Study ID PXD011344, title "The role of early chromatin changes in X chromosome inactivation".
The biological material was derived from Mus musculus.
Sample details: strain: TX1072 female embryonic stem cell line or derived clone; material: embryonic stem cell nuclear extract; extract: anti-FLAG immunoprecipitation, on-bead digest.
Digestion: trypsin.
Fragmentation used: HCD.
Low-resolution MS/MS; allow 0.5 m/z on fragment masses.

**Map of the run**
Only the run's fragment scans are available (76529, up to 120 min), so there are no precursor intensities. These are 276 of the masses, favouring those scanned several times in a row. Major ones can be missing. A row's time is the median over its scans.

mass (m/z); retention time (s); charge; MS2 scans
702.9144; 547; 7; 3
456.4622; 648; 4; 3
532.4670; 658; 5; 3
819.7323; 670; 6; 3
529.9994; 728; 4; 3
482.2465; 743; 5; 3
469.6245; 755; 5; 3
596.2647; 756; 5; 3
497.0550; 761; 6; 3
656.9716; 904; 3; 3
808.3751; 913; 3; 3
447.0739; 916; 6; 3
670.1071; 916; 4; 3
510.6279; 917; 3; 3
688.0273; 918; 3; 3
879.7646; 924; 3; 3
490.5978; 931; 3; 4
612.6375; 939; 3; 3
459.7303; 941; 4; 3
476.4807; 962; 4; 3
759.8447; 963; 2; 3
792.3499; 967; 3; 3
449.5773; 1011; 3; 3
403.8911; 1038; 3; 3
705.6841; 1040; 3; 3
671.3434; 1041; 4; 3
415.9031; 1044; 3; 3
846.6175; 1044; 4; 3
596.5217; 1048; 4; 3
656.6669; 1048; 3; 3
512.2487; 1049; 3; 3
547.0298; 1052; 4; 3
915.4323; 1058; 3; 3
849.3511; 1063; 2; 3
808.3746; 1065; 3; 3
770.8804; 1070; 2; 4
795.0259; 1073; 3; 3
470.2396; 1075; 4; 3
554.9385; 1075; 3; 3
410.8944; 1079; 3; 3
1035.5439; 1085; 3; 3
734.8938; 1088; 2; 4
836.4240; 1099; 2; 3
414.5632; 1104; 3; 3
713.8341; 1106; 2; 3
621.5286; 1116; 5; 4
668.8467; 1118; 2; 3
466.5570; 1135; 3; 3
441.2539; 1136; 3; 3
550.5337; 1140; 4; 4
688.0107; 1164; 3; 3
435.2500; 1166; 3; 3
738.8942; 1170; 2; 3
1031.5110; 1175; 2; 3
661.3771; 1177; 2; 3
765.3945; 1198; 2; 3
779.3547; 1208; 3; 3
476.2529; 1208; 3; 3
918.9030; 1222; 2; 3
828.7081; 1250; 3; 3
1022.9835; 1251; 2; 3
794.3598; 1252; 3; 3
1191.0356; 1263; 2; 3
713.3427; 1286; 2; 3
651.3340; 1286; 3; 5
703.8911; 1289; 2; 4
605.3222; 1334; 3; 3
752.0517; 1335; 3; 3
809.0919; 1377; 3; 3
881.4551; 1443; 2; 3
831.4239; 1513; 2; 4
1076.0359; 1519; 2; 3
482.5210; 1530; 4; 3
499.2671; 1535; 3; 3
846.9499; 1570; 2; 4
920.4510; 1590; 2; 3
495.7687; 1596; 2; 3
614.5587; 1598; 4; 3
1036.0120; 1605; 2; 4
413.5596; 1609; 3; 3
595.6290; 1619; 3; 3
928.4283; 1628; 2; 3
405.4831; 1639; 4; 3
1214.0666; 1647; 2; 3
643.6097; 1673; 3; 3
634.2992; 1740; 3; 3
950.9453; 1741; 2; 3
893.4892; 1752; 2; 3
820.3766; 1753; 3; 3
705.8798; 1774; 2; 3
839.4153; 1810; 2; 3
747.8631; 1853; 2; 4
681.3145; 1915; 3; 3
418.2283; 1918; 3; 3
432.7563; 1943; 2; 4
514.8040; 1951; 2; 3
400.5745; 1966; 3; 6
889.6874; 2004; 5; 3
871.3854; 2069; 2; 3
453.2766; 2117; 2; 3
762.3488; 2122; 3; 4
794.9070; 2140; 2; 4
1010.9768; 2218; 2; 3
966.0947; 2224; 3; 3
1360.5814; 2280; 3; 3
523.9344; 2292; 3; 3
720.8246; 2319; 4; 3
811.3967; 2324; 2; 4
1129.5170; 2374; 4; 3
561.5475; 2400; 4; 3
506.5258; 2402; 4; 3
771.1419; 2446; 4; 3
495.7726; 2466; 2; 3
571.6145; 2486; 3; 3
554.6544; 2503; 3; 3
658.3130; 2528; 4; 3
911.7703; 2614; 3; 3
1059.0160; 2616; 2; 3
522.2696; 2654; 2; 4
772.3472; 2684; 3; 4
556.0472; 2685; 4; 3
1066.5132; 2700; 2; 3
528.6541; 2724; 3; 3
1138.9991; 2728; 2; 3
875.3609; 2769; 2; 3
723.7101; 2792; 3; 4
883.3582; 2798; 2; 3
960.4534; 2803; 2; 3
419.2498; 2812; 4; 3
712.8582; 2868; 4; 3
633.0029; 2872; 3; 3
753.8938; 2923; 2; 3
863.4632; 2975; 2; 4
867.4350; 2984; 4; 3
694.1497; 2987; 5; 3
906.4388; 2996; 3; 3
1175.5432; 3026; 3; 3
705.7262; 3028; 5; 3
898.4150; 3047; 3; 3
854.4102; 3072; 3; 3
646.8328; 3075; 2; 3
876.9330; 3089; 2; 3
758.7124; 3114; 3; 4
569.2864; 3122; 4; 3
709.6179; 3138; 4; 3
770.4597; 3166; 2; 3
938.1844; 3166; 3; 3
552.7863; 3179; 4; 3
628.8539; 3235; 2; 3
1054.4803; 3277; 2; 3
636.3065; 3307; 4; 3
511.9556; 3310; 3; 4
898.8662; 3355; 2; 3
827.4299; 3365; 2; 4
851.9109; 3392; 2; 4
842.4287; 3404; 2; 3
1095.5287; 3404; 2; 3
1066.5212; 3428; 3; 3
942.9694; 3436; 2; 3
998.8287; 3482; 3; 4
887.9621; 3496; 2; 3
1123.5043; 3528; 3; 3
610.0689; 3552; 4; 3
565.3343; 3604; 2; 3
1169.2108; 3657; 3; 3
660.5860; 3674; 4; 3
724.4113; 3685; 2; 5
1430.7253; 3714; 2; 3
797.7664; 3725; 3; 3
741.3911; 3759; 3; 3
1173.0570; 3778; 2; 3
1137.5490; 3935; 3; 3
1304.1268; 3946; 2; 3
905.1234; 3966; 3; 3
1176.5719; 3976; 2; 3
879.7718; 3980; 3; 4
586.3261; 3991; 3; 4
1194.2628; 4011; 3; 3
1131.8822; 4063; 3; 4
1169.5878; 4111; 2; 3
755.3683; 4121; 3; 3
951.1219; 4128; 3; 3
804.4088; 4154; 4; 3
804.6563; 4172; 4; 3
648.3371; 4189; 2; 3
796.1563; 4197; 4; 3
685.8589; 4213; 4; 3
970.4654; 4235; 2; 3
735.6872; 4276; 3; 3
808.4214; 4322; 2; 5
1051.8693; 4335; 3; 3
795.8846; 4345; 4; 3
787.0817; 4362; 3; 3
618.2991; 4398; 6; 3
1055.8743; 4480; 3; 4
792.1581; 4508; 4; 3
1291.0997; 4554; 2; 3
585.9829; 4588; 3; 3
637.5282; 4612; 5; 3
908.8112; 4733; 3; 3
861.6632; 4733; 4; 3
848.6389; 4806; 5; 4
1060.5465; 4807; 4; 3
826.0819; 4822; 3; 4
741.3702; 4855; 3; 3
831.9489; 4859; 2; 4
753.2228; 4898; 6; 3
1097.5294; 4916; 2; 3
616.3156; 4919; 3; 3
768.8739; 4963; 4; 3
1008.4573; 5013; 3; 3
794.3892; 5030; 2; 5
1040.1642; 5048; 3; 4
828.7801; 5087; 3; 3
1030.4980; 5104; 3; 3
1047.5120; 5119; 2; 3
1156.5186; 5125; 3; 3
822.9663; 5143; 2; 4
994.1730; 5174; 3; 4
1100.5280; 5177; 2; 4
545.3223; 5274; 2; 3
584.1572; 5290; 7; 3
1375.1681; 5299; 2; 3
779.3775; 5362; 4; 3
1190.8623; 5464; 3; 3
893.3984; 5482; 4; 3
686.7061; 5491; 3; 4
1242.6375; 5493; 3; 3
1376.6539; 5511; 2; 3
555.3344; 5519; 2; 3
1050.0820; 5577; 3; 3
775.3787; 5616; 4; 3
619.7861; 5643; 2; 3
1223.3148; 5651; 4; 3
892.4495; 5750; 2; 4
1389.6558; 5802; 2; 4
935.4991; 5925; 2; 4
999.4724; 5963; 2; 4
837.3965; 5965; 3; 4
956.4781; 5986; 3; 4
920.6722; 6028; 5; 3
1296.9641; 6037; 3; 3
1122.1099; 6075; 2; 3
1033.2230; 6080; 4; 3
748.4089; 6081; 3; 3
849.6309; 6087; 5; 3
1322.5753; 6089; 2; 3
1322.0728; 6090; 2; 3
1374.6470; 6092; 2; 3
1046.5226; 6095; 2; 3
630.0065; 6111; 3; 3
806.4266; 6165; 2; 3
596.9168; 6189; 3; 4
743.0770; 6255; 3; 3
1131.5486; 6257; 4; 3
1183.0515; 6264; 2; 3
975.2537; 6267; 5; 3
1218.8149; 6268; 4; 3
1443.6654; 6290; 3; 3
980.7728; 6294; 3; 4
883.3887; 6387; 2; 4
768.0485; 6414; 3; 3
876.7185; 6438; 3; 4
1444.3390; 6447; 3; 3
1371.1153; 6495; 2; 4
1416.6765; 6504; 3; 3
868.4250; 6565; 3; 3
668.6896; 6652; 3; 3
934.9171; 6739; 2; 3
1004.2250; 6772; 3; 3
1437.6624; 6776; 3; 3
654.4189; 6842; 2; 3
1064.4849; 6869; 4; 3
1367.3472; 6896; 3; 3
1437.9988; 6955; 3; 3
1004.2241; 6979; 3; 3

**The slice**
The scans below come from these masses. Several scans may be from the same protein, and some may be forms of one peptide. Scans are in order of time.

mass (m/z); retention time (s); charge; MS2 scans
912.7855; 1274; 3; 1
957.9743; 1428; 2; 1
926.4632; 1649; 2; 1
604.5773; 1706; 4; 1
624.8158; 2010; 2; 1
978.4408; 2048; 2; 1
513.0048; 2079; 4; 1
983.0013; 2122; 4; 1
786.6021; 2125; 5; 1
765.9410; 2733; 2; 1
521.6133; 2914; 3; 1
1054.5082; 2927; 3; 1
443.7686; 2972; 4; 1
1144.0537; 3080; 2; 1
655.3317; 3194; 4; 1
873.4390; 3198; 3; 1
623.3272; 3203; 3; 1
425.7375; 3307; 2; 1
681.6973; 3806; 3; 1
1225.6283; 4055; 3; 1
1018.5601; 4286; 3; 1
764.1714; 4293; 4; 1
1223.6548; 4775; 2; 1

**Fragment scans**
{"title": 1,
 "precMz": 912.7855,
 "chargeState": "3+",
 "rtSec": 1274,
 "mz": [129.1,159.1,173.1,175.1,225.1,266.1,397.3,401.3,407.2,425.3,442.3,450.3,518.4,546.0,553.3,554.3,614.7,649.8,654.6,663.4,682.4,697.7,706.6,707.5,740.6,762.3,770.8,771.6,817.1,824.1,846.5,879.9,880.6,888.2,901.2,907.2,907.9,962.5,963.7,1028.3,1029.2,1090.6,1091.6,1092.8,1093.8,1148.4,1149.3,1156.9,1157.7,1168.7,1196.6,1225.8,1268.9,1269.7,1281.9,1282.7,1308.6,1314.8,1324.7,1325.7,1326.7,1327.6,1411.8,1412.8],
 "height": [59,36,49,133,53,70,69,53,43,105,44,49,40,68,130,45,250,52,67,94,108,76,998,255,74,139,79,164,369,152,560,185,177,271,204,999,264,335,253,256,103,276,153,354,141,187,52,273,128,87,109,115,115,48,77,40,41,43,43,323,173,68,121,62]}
Peak assignments: 175.1 y1 +R | 401.3 y3 +LL | 962.5 y8 | 1090.6 y9 +K | 546.0 y9^2 | 614.7 y10^2 +H | 1314.8 y11 +S | 1411.8 y12 +P | 706.6 y12^2 | 1028.3 y17^2 | 1092.8 y18^2 +E | 1156.9 y19^2 +Q | 1268.9 y21^2 +SH | 846.5 y21^3 | 425.3 b4 | 553.3 b5 +Q | 682.4 b6 +E | 1196.6 b10 | 1325.7 b11 +E | 663.4 b11^2 | 824.1 b14^2 +PSH | 888.2 b15^2 +K | 1168.7 b20^2 | 1281.9 b22^2 +LL | 407.2 b4-H2O | 1308.6 b11-NH3 | 173.1 a2 | 762.3 y6 or y13-H2O^2 | 817.1 y20^3 or b21^3 | 907.2 precursor-H2O^3 | 159.1 imm. W | 554.3 b5 isotope | 963.7 y8 isotope | 1091.6 y9 isotope | 1326.7 b11 isotope | 1412.8 y12 isotope
Ranking: {"VTSHQEKEAWEPSHKEATMELLR": "very strong"}

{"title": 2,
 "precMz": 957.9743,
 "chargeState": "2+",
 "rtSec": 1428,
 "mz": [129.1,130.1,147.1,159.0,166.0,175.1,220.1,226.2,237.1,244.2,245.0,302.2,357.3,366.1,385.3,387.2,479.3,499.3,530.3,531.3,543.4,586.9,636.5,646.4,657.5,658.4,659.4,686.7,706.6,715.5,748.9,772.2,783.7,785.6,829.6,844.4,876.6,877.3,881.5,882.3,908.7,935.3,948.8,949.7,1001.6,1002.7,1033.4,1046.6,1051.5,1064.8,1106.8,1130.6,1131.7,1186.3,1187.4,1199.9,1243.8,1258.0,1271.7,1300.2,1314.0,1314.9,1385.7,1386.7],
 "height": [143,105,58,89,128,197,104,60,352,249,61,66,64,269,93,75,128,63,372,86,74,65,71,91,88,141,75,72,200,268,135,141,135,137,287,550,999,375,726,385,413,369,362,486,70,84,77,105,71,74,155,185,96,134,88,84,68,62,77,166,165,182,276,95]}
Peak assignments: 175.1 y1 +R | 530.3 y4 +NQI | 1033.4 y9 | 1130.6 y10 +P | 658.4 y12^2 +GQ | 385.3 b3 +LRD | 657.5 b6 +SQG | 785.6 b7 +Q | 1385.7 b13 | 357.3 a3 | 948.8 precursor-H2O^2 | 531.3 y4 isotope | 1131.7 y10 isotope | 1386.7 b13 isotope
Ranking: {"LRDSQGQPSGPFDNQIR": "strong"}

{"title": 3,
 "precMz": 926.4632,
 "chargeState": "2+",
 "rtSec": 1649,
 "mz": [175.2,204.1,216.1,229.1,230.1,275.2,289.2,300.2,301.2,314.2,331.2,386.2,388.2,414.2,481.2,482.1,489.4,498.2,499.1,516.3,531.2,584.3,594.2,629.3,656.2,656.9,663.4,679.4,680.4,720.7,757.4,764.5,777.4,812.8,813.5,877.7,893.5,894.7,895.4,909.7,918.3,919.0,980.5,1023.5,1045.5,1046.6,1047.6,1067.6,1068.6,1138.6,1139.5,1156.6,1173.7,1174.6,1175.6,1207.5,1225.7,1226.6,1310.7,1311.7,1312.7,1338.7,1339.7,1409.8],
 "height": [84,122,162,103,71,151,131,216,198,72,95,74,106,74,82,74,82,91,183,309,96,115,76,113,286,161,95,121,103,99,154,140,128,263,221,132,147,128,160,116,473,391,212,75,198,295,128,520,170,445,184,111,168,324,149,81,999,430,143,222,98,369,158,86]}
Peak assignments: 175.2 y1 +R | 289.2 y2 +N | 531.2 y4 +LE | 1045.5 y9 | 1173.7 y10 +Q | 1310.7 y11 +H | 656.2 y11^2 | 720.7 y12^2 +E | 812.8 y14^2 +AL | 229.1 b2 +VE | 300.2 b3 +A | 679.4 b6 +LEH | 813.5 y7-NH3 | 1156.6 y10-NH3 | 1174.6 b11-H2O | 918.3 precursor-NH3^2 | 1175.6 b11-H2O isotope
Ranking: {"VEALEHQSQGLELENR": "very strong"}

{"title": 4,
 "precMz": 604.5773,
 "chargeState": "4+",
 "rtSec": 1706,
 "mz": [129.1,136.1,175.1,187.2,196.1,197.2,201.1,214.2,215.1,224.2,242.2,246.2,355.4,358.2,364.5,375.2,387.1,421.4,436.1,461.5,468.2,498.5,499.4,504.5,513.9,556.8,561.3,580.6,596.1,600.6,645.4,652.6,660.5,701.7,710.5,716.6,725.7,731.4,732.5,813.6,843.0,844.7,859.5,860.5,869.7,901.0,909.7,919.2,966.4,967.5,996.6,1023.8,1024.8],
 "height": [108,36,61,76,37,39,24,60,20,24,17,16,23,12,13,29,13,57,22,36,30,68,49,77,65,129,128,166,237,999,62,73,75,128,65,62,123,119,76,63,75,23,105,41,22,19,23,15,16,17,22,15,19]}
Peak assignments: 175.1 y1 +R | 375.2 y3 +SL | 561.3 y4 +W | 660.5 y5 +V | 731.4 y6 +A | 859.5 y7 +Q | 996.6 y8 +H | 652.6 y11^2 +GHL | 716.6 y12^2 +K | 725.7 y18^3 | 556.8 b9^2 | 710.5 b12^2 +GHL | 843.0 b14^2 +HQ | 224.2 b2-H2O | 468.2 b4-NH3 | 701.7 b12-H2O^2 | 860.5 y7 isotope
Ranking: {"QIKDLEQEKGHLHQAVWSLR": "very strong"}

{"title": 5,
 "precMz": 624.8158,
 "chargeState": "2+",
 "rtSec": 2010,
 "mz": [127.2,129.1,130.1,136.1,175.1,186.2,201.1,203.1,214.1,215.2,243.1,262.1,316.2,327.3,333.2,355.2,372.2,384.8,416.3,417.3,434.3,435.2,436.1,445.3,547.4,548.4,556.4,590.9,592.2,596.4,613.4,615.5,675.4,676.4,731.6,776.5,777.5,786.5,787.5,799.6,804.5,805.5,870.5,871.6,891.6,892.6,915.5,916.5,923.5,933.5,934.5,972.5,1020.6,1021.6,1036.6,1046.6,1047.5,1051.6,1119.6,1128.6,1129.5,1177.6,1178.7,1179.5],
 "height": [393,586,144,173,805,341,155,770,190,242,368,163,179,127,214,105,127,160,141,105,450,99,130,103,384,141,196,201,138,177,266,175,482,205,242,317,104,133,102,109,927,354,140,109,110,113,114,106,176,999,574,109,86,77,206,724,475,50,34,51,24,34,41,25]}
Peak assignments: 262.1 y2 +SR | 333.2 y3 +A | 434.3 y4 +T | 547.4 y5 +L | 675.4 y6 +Q | 804.5 y7 +E | 933.5 y8 +E | 1046.6 y9 +L | 1177.6 y10 +M | 203.1 b2 +AM | 316.2 b3 +L | 445.3 b4 +E | 416.3 y4-H2O | 915.5 y8-H2O | 175.1 y1 or a2 | 435.2 y4 isotope | 548.4 y5 isotope | 676.4 y6 isotope | 805.5 y7 isotope | 934.5 y8 isotope | 1047.5 y9 isotope
Ranking: {"AMLEEQLTASR": "very strong"}

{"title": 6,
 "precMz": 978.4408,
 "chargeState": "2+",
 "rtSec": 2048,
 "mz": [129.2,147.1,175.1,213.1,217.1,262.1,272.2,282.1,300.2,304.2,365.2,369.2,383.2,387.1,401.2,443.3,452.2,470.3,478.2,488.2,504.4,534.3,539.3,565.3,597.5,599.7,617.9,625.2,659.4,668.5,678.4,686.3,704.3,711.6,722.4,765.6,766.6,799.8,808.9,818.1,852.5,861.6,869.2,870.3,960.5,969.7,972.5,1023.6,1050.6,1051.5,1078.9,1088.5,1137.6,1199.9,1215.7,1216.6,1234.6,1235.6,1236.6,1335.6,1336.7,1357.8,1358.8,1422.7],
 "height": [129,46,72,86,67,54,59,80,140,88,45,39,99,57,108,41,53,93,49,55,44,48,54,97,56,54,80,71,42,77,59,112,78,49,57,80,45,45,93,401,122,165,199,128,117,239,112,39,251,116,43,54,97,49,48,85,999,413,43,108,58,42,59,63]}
Peak assignments: 147.1 y1 +K | 262.1 y2 +D | 478.2 y4 +SE | 565.3 y5 +S | 678.4 y6 +L | 765.6 y7 +S | 852.5 y8 +S | 1050.6 y10 +PT | 1137.6 y11 +S | 1234.6 y12 +P | 617.9 y12^2 | 1335.6 y13 +T | 668.5 y13^2 | 1422.7 y14 +S | 818.1 y16^2 +PD | 861.6 y17^2 +S | 534.3 b5 | 722.4 b7 +ST | 129.2 y1-H2O | 1216.6 y12-H2O | 659.4 y13-H2O^2 | 808.9 y16-H2O^2 | 217.1 b2-H2O | 304.2 b3-H2O | 401.2 b4-H2O | 704.3 b7-H2O | 969.7 precursor-H2O^2 | 766.6 y7 isotope | 1051.5 y10 isotope | 1235.6 y12 isotope | 1336.7 y13 isotope
Ranking: {"FSSPDSTPSPTSSLSSEDK": "very strong"}

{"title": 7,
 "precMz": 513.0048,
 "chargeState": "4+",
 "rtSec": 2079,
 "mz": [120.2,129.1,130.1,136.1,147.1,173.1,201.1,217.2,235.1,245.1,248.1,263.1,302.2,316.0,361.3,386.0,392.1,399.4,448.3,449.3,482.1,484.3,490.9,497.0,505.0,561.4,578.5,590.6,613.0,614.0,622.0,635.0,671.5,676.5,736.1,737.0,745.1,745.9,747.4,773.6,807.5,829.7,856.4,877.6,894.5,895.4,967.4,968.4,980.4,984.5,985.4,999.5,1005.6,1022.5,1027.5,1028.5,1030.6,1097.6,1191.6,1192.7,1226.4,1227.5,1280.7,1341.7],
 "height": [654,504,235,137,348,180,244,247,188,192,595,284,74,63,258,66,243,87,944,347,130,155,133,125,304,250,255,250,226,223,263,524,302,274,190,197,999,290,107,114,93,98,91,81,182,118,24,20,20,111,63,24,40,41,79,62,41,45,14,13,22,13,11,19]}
Peak assignments: 147.1 y1 +K | 248.1 y2 +T | 361.3 y3 +L | 448.3 y4 +S | 561.4 y5 +I | 676.5 y6 +D | 807.5 y7 +M | 894.5 y8 +S | 1022.5 y9 +Q | 829.7 y14^2 | 263.1 b2 +FD | 392.1 b3 +E | 1027.5 b8 | 578.5 b9^2 +Q | 386.0 b9^3 | 622.0 b10^2 +S | 745.1 b12^2 +MD | 497.0 b12^3 | 129.1 y1-H2O | 1005.6 y9-NH3 | 245.1 b2-H2O | 613.0 b10-H2O^2 | 235.1 a2 | 999.5 a8 | 635.0 y16^3 or b16^3 | 120.2 imm. F | 449.3 y4 isotope | 895.4 y8 isotope | 1028.5 b8 isotope
Ranking: {"FDELKEQHQSMDISLTK": "very strong"}

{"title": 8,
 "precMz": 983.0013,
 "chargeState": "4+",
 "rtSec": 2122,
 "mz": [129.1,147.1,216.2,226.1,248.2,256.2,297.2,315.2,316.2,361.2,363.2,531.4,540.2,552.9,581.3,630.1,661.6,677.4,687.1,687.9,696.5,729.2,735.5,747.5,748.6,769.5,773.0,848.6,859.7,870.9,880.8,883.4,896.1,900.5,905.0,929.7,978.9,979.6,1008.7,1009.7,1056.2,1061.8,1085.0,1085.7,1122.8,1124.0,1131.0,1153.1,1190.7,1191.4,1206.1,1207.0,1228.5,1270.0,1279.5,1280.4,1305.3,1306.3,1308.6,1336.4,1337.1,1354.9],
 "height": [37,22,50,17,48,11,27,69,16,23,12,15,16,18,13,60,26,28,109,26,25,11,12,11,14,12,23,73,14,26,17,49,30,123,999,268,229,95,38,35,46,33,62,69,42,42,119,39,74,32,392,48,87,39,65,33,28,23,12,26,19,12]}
Peak assignments: 147.1 y1 +K | 248.2 y2 +T | 361.2 y3 +L | 630.1 y12^2 | 687.1 y14^2 +GG | 773.0 y16^2 +GD | 1305.3 y27^2 | 1131.0 y35^3 | 1206.1 y37^3 +PQ | 216.2 b2 +SK | 315.2 b3 +V | 677.4 b6 +PQH | 696.5 b14^2 | 1279.5 b26^2 | 1336.4 b28^2 +GG | 129.1 y1-H2O | 297.2 b3-H2O | 978.9 precursor-H2O^4
Ranking: {"SKVPQHSGEVATVAPVRPGLGTSEGDGGPGHGYSEGLLTK": "very strong"}

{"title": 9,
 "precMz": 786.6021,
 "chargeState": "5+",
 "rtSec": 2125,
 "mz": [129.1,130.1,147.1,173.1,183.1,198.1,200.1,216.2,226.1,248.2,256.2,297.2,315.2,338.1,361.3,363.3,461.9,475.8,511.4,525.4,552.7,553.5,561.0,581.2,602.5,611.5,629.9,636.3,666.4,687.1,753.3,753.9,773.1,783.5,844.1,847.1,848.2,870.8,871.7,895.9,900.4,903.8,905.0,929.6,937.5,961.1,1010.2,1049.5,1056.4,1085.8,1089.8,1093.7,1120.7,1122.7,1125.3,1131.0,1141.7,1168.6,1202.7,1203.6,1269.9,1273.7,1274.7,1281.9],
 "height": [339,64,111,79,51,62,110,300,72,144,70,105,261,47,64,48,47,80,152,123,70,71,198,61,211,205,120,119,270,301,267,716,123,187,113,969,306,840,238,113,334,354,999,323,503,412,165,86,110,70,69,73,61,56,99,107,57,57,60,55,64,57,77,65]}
The same neutral mass as scan 8, at another charge and at about the same time. Shared peaks include that scan's b3, y1, y2, y3, y12^2, y14^2, y16^2 and y35^3.
Peak assignments: 147.1 y1 +K | 248.2 y2 +T | 361.3 y3 +L | 629.9 y12^2 | 687.1 y14^2 +GG | 773.1 y16^2 +GD | 1093.7 y23^2 | 1269.9 y26^2 +PVR | 847.1 y26^3 | 870.8 y27^3 +A | 903.8 y28^3 +V | 937.5 y29^3 +T | 961.1 y30^3 +A | 1131.0 y35^3 | 216.2 b2 +SK | 315.2 b3 +V | 475.8 b9^2 | 1049.5 b10 +V | 525.4 b10^2 | 1120.7 b11 +A | 561.0 b11^2 | 611.5 b12^2 +T | 129.1 y1-H2O | 198.1 b2-H2O | 297.2 b3-H2O
Ranking: {"SKVPQHSGEVATVAPVRPGLGTSEGDGGPGHGYSEGLLTK": "very strong"}

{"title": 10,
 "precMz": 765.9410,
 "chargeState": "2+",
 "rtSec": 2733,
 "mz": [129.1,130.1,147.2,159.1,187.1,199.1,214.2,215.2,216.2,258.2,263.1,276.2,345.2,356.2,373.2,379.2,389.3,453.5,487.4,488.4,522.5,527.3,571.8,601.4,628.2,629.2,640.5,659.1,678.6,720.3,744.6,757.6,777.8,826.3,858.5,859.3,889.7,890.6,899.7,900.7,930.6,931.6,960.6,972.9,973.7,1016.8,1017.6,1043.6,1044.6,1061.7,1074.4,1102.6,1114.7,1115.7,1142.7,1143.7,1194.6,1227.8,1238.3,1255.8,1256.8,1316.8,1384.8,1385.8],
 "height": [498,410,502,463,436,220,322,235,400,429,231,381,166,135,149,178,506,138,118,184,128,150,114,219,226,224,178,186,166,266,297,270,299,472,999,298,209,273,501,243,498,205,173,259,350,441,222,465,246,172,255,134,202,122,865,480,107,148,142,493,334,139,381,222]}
Peak assignments: 147.2 y1 +K | 276.2 y2 +E | 389.3 y3 +L | 488.4 y4 +V | 601.4 y5 +L | 1114.7 y9 | 1316.8 y11 +TT | 659.1 y11^2 | 215.2 b2 +TL | 930.6 b8 | 1043.6 b9 +L | 522.5 b9^2 | 1142.7 b10 +V | 1255.8 b11 +L | 1384.8 b12 +E | 129.1 y1-H2O | 187.1 a2 | 1227.8 a11 | 931.6 b8 isotope | 1044.6 b9 isotope | 1115.7 y9 isotope | 1143.7 b10 isotope | 1256.8 b11 isotope | 1385.8 b12 isotope
Ranking: {"TLTTLREDLVLEK": "very strong"}

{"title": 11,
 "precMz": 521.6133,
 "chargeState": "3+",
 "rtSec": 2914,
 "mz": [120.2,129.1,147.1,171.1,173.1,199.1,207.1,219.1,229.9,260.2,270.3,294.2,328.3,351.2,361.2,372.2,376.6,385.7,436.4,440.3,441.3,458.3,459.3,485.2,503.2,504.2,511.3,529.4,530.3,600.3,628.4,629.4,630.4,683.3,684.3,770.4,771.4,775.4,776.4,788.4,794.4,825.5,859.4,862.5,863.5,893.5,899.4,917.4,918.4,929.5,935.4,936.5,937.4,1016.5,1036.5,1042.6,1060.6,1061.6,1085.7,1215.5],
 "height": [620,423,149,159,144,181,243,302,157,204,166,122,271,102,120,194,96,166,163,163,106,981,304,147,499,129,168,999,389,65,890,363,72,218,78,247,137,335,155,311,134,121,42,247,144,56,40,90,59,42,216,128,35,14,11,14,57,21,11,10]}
Peak assignments: 147.1 y1 +K | 260.2 y2 +I | 361.2 y3 +T | 458.3 y4 +P | 229.9 y4^2 | 529.4 y5 +A | 628.4 y6 +V | 775.4 y7 +F | 862.5 y8 +S | 1060.6 y10 +PT | 173.1 b2 +DG | 372.2 b4 +AK | 503.2 b5 +M | 600.3 b6 +P | 351.2 b7^2 +T | 788.4 b8 +S | 935.4 b9 +F | 129.1 y1-H2O | 440.3 y4-H2O | 511.3 y5-H2O | 485.2 b5-H2O | 683.3 b7-H2O | 770.4 b8-H2O | 385.7 b8-H2O^2 | 917.4 b9-H2O | 1016.5 b10-H2O | 120.2 imm. F | 459.3 y4 isotope | 504.2 b5 isotope | 530.3 y5 isotope | 629.4 y6 isotope | 771.4 b8-H2O isotope | 776.4 y7 isotope | 863.5 y8 isotope | 936.5 b9 isotope | 1061.6 y10 isotope
Ranking: {"DGAKMPTSFVAPTIK": "very strong"}

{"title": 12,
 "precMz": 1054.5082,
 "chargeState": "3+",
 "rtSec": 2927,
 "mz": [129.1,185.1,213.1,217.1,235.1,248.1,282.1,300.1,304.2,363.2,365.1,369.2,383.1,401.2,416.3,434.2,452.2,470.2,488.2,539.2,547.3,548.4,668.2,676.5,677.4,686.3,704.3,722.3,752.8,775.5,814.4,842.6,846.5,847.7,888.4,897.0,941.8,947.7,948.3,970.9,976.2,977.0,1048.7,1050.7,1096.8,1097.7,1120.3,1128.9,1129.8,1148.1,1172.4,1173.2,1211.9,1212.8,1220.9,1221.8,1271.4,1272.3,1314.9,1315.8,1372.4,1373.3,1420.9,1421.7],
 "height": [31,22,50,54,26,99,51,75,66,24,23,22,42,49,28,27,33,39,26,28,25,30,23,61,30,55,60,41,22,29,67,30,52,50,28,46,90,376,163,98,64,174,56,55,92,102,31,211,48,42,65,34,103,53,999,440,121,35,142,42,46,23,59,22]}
Against scan 6, the neutral mass is about 1205.64 Da heavier. Recurring here: that scan's b7. Shifted by that mass, divided by the ion's charge: that scan's y12^2 to 1220.9 (y23^2 here), y13^2 to 1271.4 (y24^2 here), y16^2 to 1420.9 (y27^2 here).
Peak assignments: 248.1 y2 +TK | 363.2 y3 +D | 434.2 y4 +A | 547.3 y5 +L | 676.5 y6 +E | 775.5 y7 +V | 846.5 y8 +A | 1096.8 y10 +HL | 842.6 y15^2 | 1128.9 y21^2 | 1172.4 y22^2 +S | 1220.9 y23^2 +P | 1271.4 y24^2 +T | 1314.9 y25^2 +S | 1372.4 y26^2 +D | 1420.9 y27^2 +P | 947.7 y27^3 | 235.1 b2 +FS | 722.3 b7 | 129.1 y1-H2O | 416.3 y4-H2O | 1211.9 y23-H2O^2 | 970.9 y28-H2O^3 | 217.1 b2-H2O | 304.2 b3-H2O | 704.3 b7-H2O | 888.4 b9-H2O | 677.4 y6 isotope
Ranking: {"FSSPDSTPSPTSSLSSEDKQHLAVELADTK": "very strong"}

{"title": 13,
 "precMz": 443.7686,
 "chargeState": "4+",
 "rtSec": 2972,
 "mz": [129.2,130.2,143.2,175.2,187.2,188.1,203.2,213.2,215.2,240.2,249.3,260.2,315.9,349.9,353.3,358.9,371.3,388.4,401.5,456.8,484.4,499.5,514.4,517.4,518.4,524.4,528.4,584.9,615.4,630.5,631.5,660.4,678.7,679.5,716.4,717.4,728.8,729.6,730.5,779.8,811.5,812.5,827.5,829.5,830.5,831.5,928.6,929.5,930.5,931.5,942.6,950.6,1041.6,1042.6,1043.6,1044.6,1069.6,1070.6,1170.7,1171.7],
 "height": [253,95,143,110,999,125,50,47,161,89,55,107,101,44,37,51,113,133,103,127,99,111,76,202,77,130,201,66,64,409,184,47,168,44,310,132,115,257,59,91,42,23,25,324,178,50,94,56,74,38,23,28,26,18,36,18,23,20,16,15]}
Against scan 10, this peptide measures about 241.18 Da heavier. Shared peaks include that scan's b2, b8 and b9. Moved by the same mass, divided by the ion's charge: scan 10's y1 to 388.4 (y3 here), y2 to 517.4 (y4 here), y3 to 630.5 (y5 here), y4 to 729.6 (y6 here), y11^2 to 779.8 (y13^2 here).
Peak assignments: 260.2 y2 +LK | 388.4 y3 +K | 517.4 y4 +E | 630.5 y5 +L | 315.9 y5^2 | 729.6 y6 +V | 678.7 y11^2 | 779.8 y13^2 +TT | 215.2 b2 +TL | 930.5 b8 | 1043.6 b9 +L | 129.2 y1-H2O | 371.3 y3-NH3 | 456.8 b8-H2O^2 | 187.2 a2 | 518.4 y4 isotope | 631.5 y5 isotope | 730.5 y6 isotope | 931.5 b8 isotope | 1044.6 b9 isotope
Ranking: {"TLTTLREDLVLEKLK": "very strong"}

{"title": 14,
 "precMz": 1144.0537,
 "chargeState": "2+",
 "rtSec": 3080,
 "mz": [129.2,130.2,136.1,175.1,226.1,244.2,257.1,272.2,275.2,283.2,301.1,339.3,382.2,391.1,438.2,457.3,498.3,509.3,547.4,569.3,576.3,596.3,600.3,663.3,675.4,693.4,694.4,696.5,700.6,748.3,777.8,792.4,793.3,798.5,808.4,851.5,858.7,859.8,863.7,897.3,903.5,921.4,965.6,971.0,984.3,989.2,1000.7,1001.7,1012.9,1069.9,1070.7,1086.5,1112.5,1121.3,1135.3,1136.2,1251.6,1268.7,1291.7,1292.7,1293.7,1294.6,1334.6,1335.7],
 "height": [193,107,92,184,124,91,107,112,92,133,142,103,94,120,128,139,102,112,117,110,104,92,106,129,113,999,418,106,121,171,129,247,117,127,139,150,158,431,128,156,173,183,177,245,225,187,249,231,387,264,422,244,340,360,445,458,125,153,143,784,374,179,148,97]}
Peak assignments: 275.2 y2 +QK | 438.2 y3 +Y | 509.3 y4 +A | 596.3 y5 +S | 693.4 y6 +P | 792.4 y7 +V | 1012.9 y18^2 | 1070.7 y19^2 +D | 391.1 b3 +M[Oxidation]DK | 576.3 b5 +NA | 663.3 b6 +S | 1268.7 b11 | 129.2 y1-H2O | 257.1 y2-H2O | 903.5 y8-NH3 | 1251.6 b11-NH3 | 1135.3 precursor-H2O^2 | 136.1 imm. Y | 694.4 y6 isotope | 793.3 y7 isotope
Ranking: {"M[Oxidation]DKNASTFEEVVQVPSAYQK": "very strong"}

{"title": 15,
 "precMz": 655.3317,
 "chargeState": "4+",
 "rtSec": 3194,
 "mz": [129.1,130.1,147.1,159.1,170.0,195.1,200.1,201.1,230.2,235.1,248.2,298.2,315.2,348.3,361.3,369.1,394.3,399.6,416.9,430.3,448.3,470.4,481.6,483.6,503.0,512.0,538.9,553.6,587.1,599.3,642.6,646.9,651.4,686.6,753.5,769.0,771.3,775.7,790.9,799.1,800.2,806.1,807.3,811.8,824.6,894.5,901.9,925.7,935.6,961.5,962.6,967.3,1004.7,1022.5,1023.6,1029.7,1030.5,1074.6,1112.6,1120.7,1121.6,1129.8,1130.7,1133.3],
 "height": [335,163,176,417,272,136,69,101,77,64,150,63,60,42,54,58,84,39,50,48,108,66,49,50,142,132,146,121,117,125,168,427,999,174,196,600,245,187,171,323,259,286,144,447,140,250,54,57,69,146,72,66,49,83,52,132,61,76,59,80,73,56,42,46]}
Against scan 7, this peptide measures about 569.31 Da heavier. Shared peaks include scan 7's y1, y2, y3, y4, y8 and y9. Moved by the same mass, divided by the ion's charge: that scan's b3 to 961.5 (b7 here), b12^2 to 1029.7 (b16^2 here), b12^3 to 686.6 (b16^3 here).
Peak assignments: 147.1 y1 +K | 248.2 y2 +T | 361.3 y3 +L | 448.3 y4 +S | 894.5 y8 | 1022.5 y9 +Q | 512.0 y9^2 | 553.6 y14^3 | 769.0 y19^3 | 811.8 y20^3 +Q | 315.2 b2 +WQ | 416.9 b6^2 | 961.5 b7 +E | 1074.6 b8 +L | 799.1 b12^2 | 1029.7 b16^2 | 686.6 b16^3 | 1129.8 b18^2 +IS | 753.5 b18^3 | 129.1 y1-H2O | 230.2 y2-H2O | 430.3 y4-H2O | 298.2 b2-NH3 | 1120.7 b18-H2O^2 | 159.1 imm. W | 962.6 b7 isotope | 1023.6 y9 isotope
Ranking: {"WQVRFDELKEQHQSMDISLTK": "very strong"}

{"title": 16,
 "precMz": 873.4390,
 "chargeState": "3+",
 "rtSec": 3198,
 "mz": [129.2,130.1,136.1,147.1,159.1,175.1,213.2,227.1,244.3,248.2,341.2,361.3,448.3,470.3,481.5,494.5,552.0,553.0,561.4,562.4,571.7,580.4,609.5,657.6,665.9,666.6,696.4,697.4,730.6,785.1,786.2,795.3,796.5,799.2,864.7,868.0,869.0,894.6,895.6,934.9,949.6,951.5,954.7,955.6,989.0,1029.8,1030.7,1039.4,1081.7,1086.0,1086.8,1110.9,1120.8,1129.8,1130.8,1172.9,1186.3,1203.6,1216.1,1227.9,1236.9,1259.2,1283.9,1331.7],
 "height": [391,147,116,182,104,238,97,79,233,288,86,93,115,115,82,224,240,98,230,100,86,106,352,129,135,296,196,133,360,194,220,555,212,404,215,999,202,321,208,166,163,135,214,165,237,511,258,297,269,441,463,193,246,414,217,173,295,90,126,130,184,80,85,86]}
The same neutral mass as scan 15, in a different charge state and at about the same time. The peaks in common include that scan's b12^2, b16^2, b18^2, y1, y2, y3, y4 and y8.
Peak assignments: 147.1 y1 +K | 248.2 y2 +T | 361.3 y3 +L | 448.3 y4 +S | 561.4 y5 +I | 894.6 y8 +SMD | 580.4 y10^2 +HQ | 951.5 y16^2 | 1331.7 b10 | 666.6 b10^2 | 730.6 b11^2 +Q | 799.2 b12^2 +H | 1029.8 b16^2 | 1086.0 b17^2 +I | 1129.8 b18^2 +S | 1186.3 b19^2 +L | 1236.9 b20^2 +T | 129.2 y1-H2O | 1120.8 b18-H2O^2 | 481.5 b7^2 or b11-H2O^3 | 159.1 imm. W | 562.4 y5 isotope | 895.6 y8 isotope
Ranking: {"WQVRFDELKEQHQSMDISLTK": "very strong"}

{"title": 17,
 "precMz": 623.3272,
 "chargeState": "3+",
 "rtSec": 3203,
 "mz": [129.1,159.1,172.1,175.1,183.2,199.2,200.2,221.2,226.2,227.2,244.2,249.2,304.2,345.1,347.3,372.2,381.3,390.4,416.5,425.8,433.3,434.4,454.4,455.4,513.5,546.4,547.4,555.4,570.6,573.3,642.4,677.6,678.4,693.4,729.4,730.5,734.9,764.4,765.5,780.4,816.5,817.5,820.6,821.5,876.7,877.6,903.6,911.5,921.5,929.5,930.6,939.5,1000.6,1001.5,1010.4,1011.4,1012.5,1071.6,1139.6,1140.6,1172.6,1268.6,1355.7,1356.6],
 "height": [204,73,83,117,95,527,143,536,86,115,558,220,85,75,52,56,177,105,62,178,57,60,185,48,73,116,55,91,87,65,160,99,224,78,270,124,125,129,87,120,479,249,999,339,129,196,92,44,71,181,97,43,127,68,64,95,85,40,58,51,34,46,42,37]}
Peak assignments: 244.2 y2 +PK | 454.4 y4 +PI | 555.4 y5 +T | 642.4 y6 +S | 729.4 y7 +S | 816.5 y8 +S | 929.5 y9 +L | 1000.6 y10 +A | 1071.6 y11 +A | 1172.6 y12 +T | 249.2 b2 +TF | 939.5 b10 | 1139.6 b12 +LS | 570.6 b12^2 | 129.1 y1-H2O | 226.2 y2-H2O | 911.5 y9-H2O | 780.4 b8-NH3 | 425.8 b9-H2O^2 | 921.5 b10-H2O | 221.2 a2 | 455.4 y4 isotope | 730.5 y7 isotope | 817.5 y8 isotope | 930.6 y9 isotope | 1001.5 y10 isotope | 1140.6 b12 isotope
Ranking: {"TFSTSATTAALSSSTPIPK": "very strong"}

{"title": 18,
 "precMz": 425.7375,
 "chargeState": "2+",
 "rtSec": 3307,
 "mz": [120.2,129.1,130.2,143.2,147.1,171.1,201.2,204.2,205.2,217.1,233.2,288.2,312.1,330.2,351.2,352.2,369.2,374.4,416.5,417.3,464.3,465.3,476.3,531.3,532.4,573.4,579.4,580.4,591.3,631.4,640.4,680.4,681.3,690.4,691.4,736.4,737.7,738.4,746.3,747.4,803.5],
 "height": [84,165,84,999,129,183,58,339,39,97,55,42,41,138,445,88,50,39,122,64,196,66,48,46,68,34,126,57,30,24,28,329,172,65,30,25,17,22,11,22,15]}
Peak assignments: 147.1 y1 +K | 204.2 y2 +G | 351.2 y3 +F | 464.3 y4 +I | 579.4 y5 +D | 680.4 y6 +T | 171.1 b2 +GL | 129.1 y1-H2O | 369.2 b4-H2O | 143.2 a2 | 416.5 precursor-H2O^2 | 120.2 imm. F | 352.2 y3 isotope | 465.3 y4 isotope | 580.4 y5 isotope | 681.3 y6 isotope
Ranking: {"GLTDIFGK": "very strong"}

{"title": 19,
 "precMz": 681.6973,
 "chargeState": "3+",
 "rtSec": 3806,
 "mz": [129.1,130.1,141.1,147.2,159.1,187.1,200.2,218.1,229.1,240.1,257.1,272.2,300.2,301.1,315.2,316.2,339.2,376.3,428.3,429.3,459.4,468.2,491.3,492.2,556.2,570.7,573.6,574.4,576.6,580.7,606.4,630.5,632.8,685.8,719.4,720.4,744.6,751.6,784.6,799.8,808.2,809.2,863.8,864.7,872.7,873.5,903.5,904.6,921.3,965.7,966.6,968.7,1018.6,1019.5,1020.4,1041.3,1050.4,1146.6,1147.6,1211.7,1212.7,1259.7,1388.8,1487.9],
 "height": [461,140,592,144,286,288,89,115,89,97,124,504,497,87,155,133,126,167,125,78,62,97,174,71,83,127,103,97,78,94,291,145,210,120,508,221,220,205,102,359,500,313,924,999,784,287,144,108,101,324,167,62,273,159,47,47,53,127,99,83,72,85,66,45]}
Peak assignments: 147.2 y1 +K | 218.1 y2 +A | 376.3 y4 +SA | 491.3 y5 +D | 606.4 y6 +D | 719.4 y7 +L | 903.5 y9 +AI | 1018.6 y10 +D | 1146.6 y11 +K | 1259.7 y12 +L | 630.5 y12^2 | 1388.8 y13 +E | 1487.9 y14 +V | 744.6 y14^2 | 808.2 y15^2 +Q | 872.7 y16^2 +Q | 965.7 y17^2 +W | 300.2 b2 +LW | 428.3 b3 +Q | 556.2 b4 +Q | 784.6 b6 +VE | 1211.7 b10 | 129.1 y1-H2O | 200.2 y2-H2O | 272.2 a2 | 159.1 imm. W | 492.2 y5 isotope | 720.4 y7 isotope | 1019.5 y10 isotope | 1147.6 y11 isotope | 1212.7 b10 isotope
Ranking: {"LWQQVELKDAILDDSAAK": "very strong"}

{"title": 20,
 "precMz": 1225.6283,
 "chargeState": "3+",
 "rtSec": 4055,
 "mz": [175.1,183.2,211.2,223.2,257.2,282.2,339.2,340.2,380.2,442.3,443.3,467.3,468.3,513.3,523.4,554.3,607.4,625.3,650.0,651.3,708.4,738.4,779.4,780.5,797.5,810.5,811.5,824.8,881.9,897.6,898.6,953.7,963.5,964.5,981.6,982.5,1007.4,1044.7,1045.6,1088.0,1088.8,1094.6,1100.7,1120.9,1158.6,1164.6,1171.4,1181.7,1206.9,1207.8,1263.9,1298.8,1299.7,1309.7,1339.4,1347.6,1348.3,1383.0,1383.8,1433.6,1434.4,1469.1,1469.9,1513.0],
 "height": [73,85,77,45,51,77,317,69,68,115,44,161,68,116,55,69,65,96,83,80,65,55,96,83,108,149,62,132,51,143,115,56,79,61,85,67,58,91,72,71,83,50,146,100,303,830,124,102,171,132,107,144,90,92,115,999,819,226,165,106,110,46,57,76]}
Peak assignments: 175.1 y1 +R | 442.3 y4 +PAV | 513.3 y5 +A | 810.5 y8 +PTV | 897.6 y9 +S | 1044.7 y10 +F | 1181.7 y11 +H | 1309.7 y12 +Q | 1120.9 y22^2 | 1171.4 y23^2 +T | 1206.9 y24^2 +A | 1263.9 y25^2 +L | 1347.6 y27^2 +PA | 1383.0 y28^2 +A | 1513.0 y31^2 +SAT | 1164.6 y35^3 | 282.2 b3 +LAP | 523.4 b5 +LQ | 651.3 b6 +Q | 738.4 b7 +S | 981.6 b10 +ATA | 1158.6 y35-H2O^3 | 963.5 b10-H2O | 1433.6 b29^2 or y29^2 | 443.3 y4 isotope | 811.5 y8 isotope | 982.5 b10 isotope | 1045.6 y10 isotope
Ranking: {"LAPLQQSATAPALATGCSSGSNPQ[Deamidated]IQHFSPTVAPAVR": "weak", "LAPLQQSATAPALATGCSSGSN[Deamidated]PQIQHFSPTVAPAVR": "very weak", "LAPLQQSATAPALATGCSSGSNPQIQ[Deamidated]HFSPTVAPAVR": "very weak"}
Localization is not certain.

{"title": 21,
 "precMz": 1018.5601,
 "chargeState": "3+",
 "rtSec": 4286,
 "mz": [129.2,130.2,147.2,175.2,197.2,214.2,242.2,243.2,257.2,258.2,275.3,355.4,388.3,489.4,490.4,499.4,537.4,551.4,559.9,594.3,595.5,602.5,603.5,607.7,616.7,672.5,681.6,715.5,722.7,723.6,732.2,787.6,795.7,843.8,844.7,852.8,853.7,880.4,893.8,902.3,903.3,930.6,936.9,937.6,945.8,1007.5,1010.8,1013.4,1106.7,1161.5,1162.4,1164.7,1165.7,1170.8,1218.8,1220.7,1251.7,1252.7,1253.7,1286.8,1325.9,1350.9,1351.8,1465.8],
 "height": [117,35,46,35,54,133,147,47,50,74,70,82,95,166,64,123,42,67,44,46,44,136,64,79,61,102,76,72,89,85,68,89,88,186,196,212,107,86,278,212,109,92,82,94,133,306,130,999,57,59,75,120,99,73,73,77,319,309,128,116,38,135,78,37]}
Peak assignments: 147.2 y1 +K | 275.3 y2 +Q | 388.3 y3 +L | 489.4 y4 +T | 602.5 y5 +L | 715.5 y6 +I | 930.6 y8 +SQ | 1164.7 y10 +FS | 1251.7 y11 +S | 1350.9 y12 +V | 242.2 b2 +QL | 355.4 b3 +L | 559.9 b9^2 | 616.7 b10^2 +L | 795.7 b13^2 +ETQ | 852.8 b14^2 +N | 902.3 b15^2 +V | 945.8 b16^2 +S | 129.2 y1-H2O | 257.2 y2-H2O | 258.2 y2-NH3 | 936.9 b16-H2O^2 | 214.2 a2 | 490.4 y4 isotope | 603.5 y5 isotope | 1165.7 y10 isotope | 1252.7 y11 isotope | 1351.8 y12 isotope
Ranking: {"QLLKEQLQHLETQNVSFSSQILTLQK": "very strong"}

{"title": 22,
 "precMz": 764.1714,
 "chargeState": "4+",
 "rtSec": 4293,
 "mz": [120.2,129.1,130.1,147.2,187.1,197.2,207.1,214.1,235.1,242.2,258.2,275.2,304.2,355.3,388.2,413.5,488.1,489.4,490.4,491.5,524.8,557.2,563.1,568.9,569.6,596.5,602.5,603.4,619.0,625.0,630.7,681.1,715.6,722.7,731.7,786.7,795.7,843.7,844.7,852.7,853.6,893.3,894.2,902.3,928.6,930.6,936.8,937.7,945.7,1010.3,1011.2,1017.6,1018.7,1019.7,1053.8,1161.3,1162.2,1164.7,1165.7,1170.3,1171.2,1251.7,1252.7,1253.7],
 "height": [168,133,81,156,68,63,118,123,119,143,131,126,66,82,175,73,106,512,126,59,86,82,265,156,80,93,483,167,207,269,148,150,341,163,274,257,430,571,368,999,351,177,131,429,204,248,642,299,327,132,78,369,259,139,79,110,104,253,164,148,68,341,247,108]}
The same neutral mass as scan 21, at another charge and at about the same time. Shared peaks include scan 21's y2, y3, y4, y5, y6, y8, y10 and y11.
Peak assignments: 147.2 y1 +K | 275.2 y2 +Q | 388.2 y3 +L | 489.4 y4 +T | 602.5 y5 +L | 715.6 y6 +I | 930.6 y8 +SQ | 1017.6 y9 +S | 1164.7 y10 +F | 1251.7 y11 +S | 242.2 b2 +QL | 355.3 b3 +L | 681.1 b11^2 | 731.7 b12^2 +T | 795.7 b13^2 +Q | 852.7 b14^2 +N | 568.9 b14^3 | 902.3 b15^2 +V | 945.7 b16^2 +S | 1170.3 b20^2 | 258.2 y2-NH3 | 413.5 y7-H2O^2 | 786.7 b13-H2O^2 | 936.8 b16-H2O^2 | 1010.3 b17-H2O^2 | 1053.8 b18-H2O^2 | 1161.3 b20-H2O^2 | 214.1 a2 | 843.7 y7 or b14-H2O^2 | 120.2 imm. F | 490.4 y4 isotope | 603.4 y5 isotope | 1018.7 y9 isotope | 1165.7 y10 isotope | 1252.7 y11 isotope
Ranking: {"QLLKEQLQHLETQNVSFSSQILTLQK": "very strong"}

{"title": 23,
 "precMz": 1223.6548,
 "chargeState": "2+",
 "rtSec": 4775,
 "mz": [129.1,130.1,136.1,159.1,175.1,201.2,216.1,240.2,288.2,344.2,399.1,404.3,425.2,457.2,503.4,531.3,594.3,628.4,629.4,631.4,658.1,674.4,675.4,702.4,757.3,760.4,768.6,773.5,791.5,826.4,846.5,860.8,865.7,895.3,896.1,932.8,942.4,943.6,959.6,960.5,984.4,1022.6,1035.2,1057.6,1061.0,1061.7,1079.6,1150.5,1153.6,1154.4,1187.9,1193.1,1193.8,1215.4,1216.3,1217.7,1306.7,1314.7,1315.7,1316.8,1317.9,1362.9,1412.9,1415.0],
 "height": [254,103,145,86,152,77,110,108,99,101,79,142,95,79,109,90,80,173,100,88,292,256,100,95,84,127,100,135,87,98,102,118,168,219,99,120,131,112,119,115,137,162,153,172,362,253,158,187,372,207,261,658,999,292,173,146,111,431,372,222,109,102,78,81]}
Peak assignments: 404.3 y4 | 503.4 y5 +V | 1217.7 y11 | 216.1 b2 +SQ | 344.2 b3 +Q | 457.2 b4 +L | 129.1 y1-H2O | 631.4 y6 or b6 | 760.4 b7 or y7
Ranking: {"SQQLSSELDKLSQELEKVGLSK": "strong"}

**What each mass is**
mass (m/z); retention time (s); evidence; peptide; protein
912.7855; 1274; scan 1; VTSHQEKEAWEPSHKEATMELLR; Ccdc88c
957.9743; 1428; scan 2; LRDSQGQPSGPFDNQIR; Utf1
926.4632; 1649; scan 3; VEALEHQSQGLELENR; Ccdc88c
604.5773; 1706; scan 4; QIKDLEQEKGHLHQAVWSLR; Ccdc88c
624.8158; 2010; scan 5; AMLEEQLTASR; Ccdc88c
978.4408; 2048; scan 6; FSSPDSTPSPTSSLSSEDK; Ccdc88c
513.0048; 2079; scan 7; FDELKEQHQSMDISLTK; Ccdc88c
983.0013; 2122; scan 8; SKVPQHSGEVATVAPVRPGLGTSEGDGGPGHGYSEGLLTK; Ccdc88c
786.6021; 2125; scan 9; SKVPQHSGEVATVAPVRPGLGTSEGDGGPGHGYSEGLLTK; Ccdc88c
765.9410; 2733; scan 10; TLTTLREDLVLEK; Ccdc88c
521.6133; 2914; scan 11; DGAKMPTSFVAPTIK; Ccdc88c
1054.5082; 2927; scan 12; FSSPDSTPSPTSSLSSEDKQHLAVELADTK; Ccdc88c
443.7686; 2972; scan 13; TLTTLREDLVLEKLK; Ccdc88c
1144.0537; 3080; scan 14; M[Oxidation]DKNASTFEEVVQVPSAYQK; Cttn
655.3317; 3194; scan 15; WQVRFDELKEQHQSMDISLTK; Ccdc88c
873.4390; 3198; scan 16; WQVRFDELKEQHQSMDISLTK; Ccdc88c
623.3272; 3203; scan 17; TFSTSATTAALSSSTPIPK; Ccdc88c
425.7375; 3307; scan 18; GLTDIFGK; Rassf8
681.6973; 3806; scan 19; LWQQVELKDAILDDSAAK; Ccdc88c
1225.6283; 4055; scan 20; LAPLQQSATAPALATGCSSGSNPQ[Deamidated]IQHFSPTVAPAVR (site uncertain); Ccdc88c
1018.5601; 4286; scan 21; QLLKEQLQHLETQNVSFSSQILTLQK; Ccdc88c
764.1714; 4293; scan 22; QLLKEQLQHLETQNVSFSSQILTLQK; Ccdc88c
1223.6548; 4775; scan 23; SQQLSSELDKLSQELEKVGLSK; Ccdc88c

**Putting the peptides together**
- Scans 1, 3, 4, 5, 6, 7, 8, 9, 10, 11, 12, 13, 15, 16, 17, 19, 20, 21, 22 and 23: 17 peptides of Protein Daple (Ccdc88c, Q6VGS5). These scans cover residues 231-260, 364-374, 555-574, 658-673, 841-858, 903-939, 1023-1045, 1065-1090, 1287-1307, 1510-1528, 1712-1726, 1883-1919 and 1922-1961 of its 2009 residues.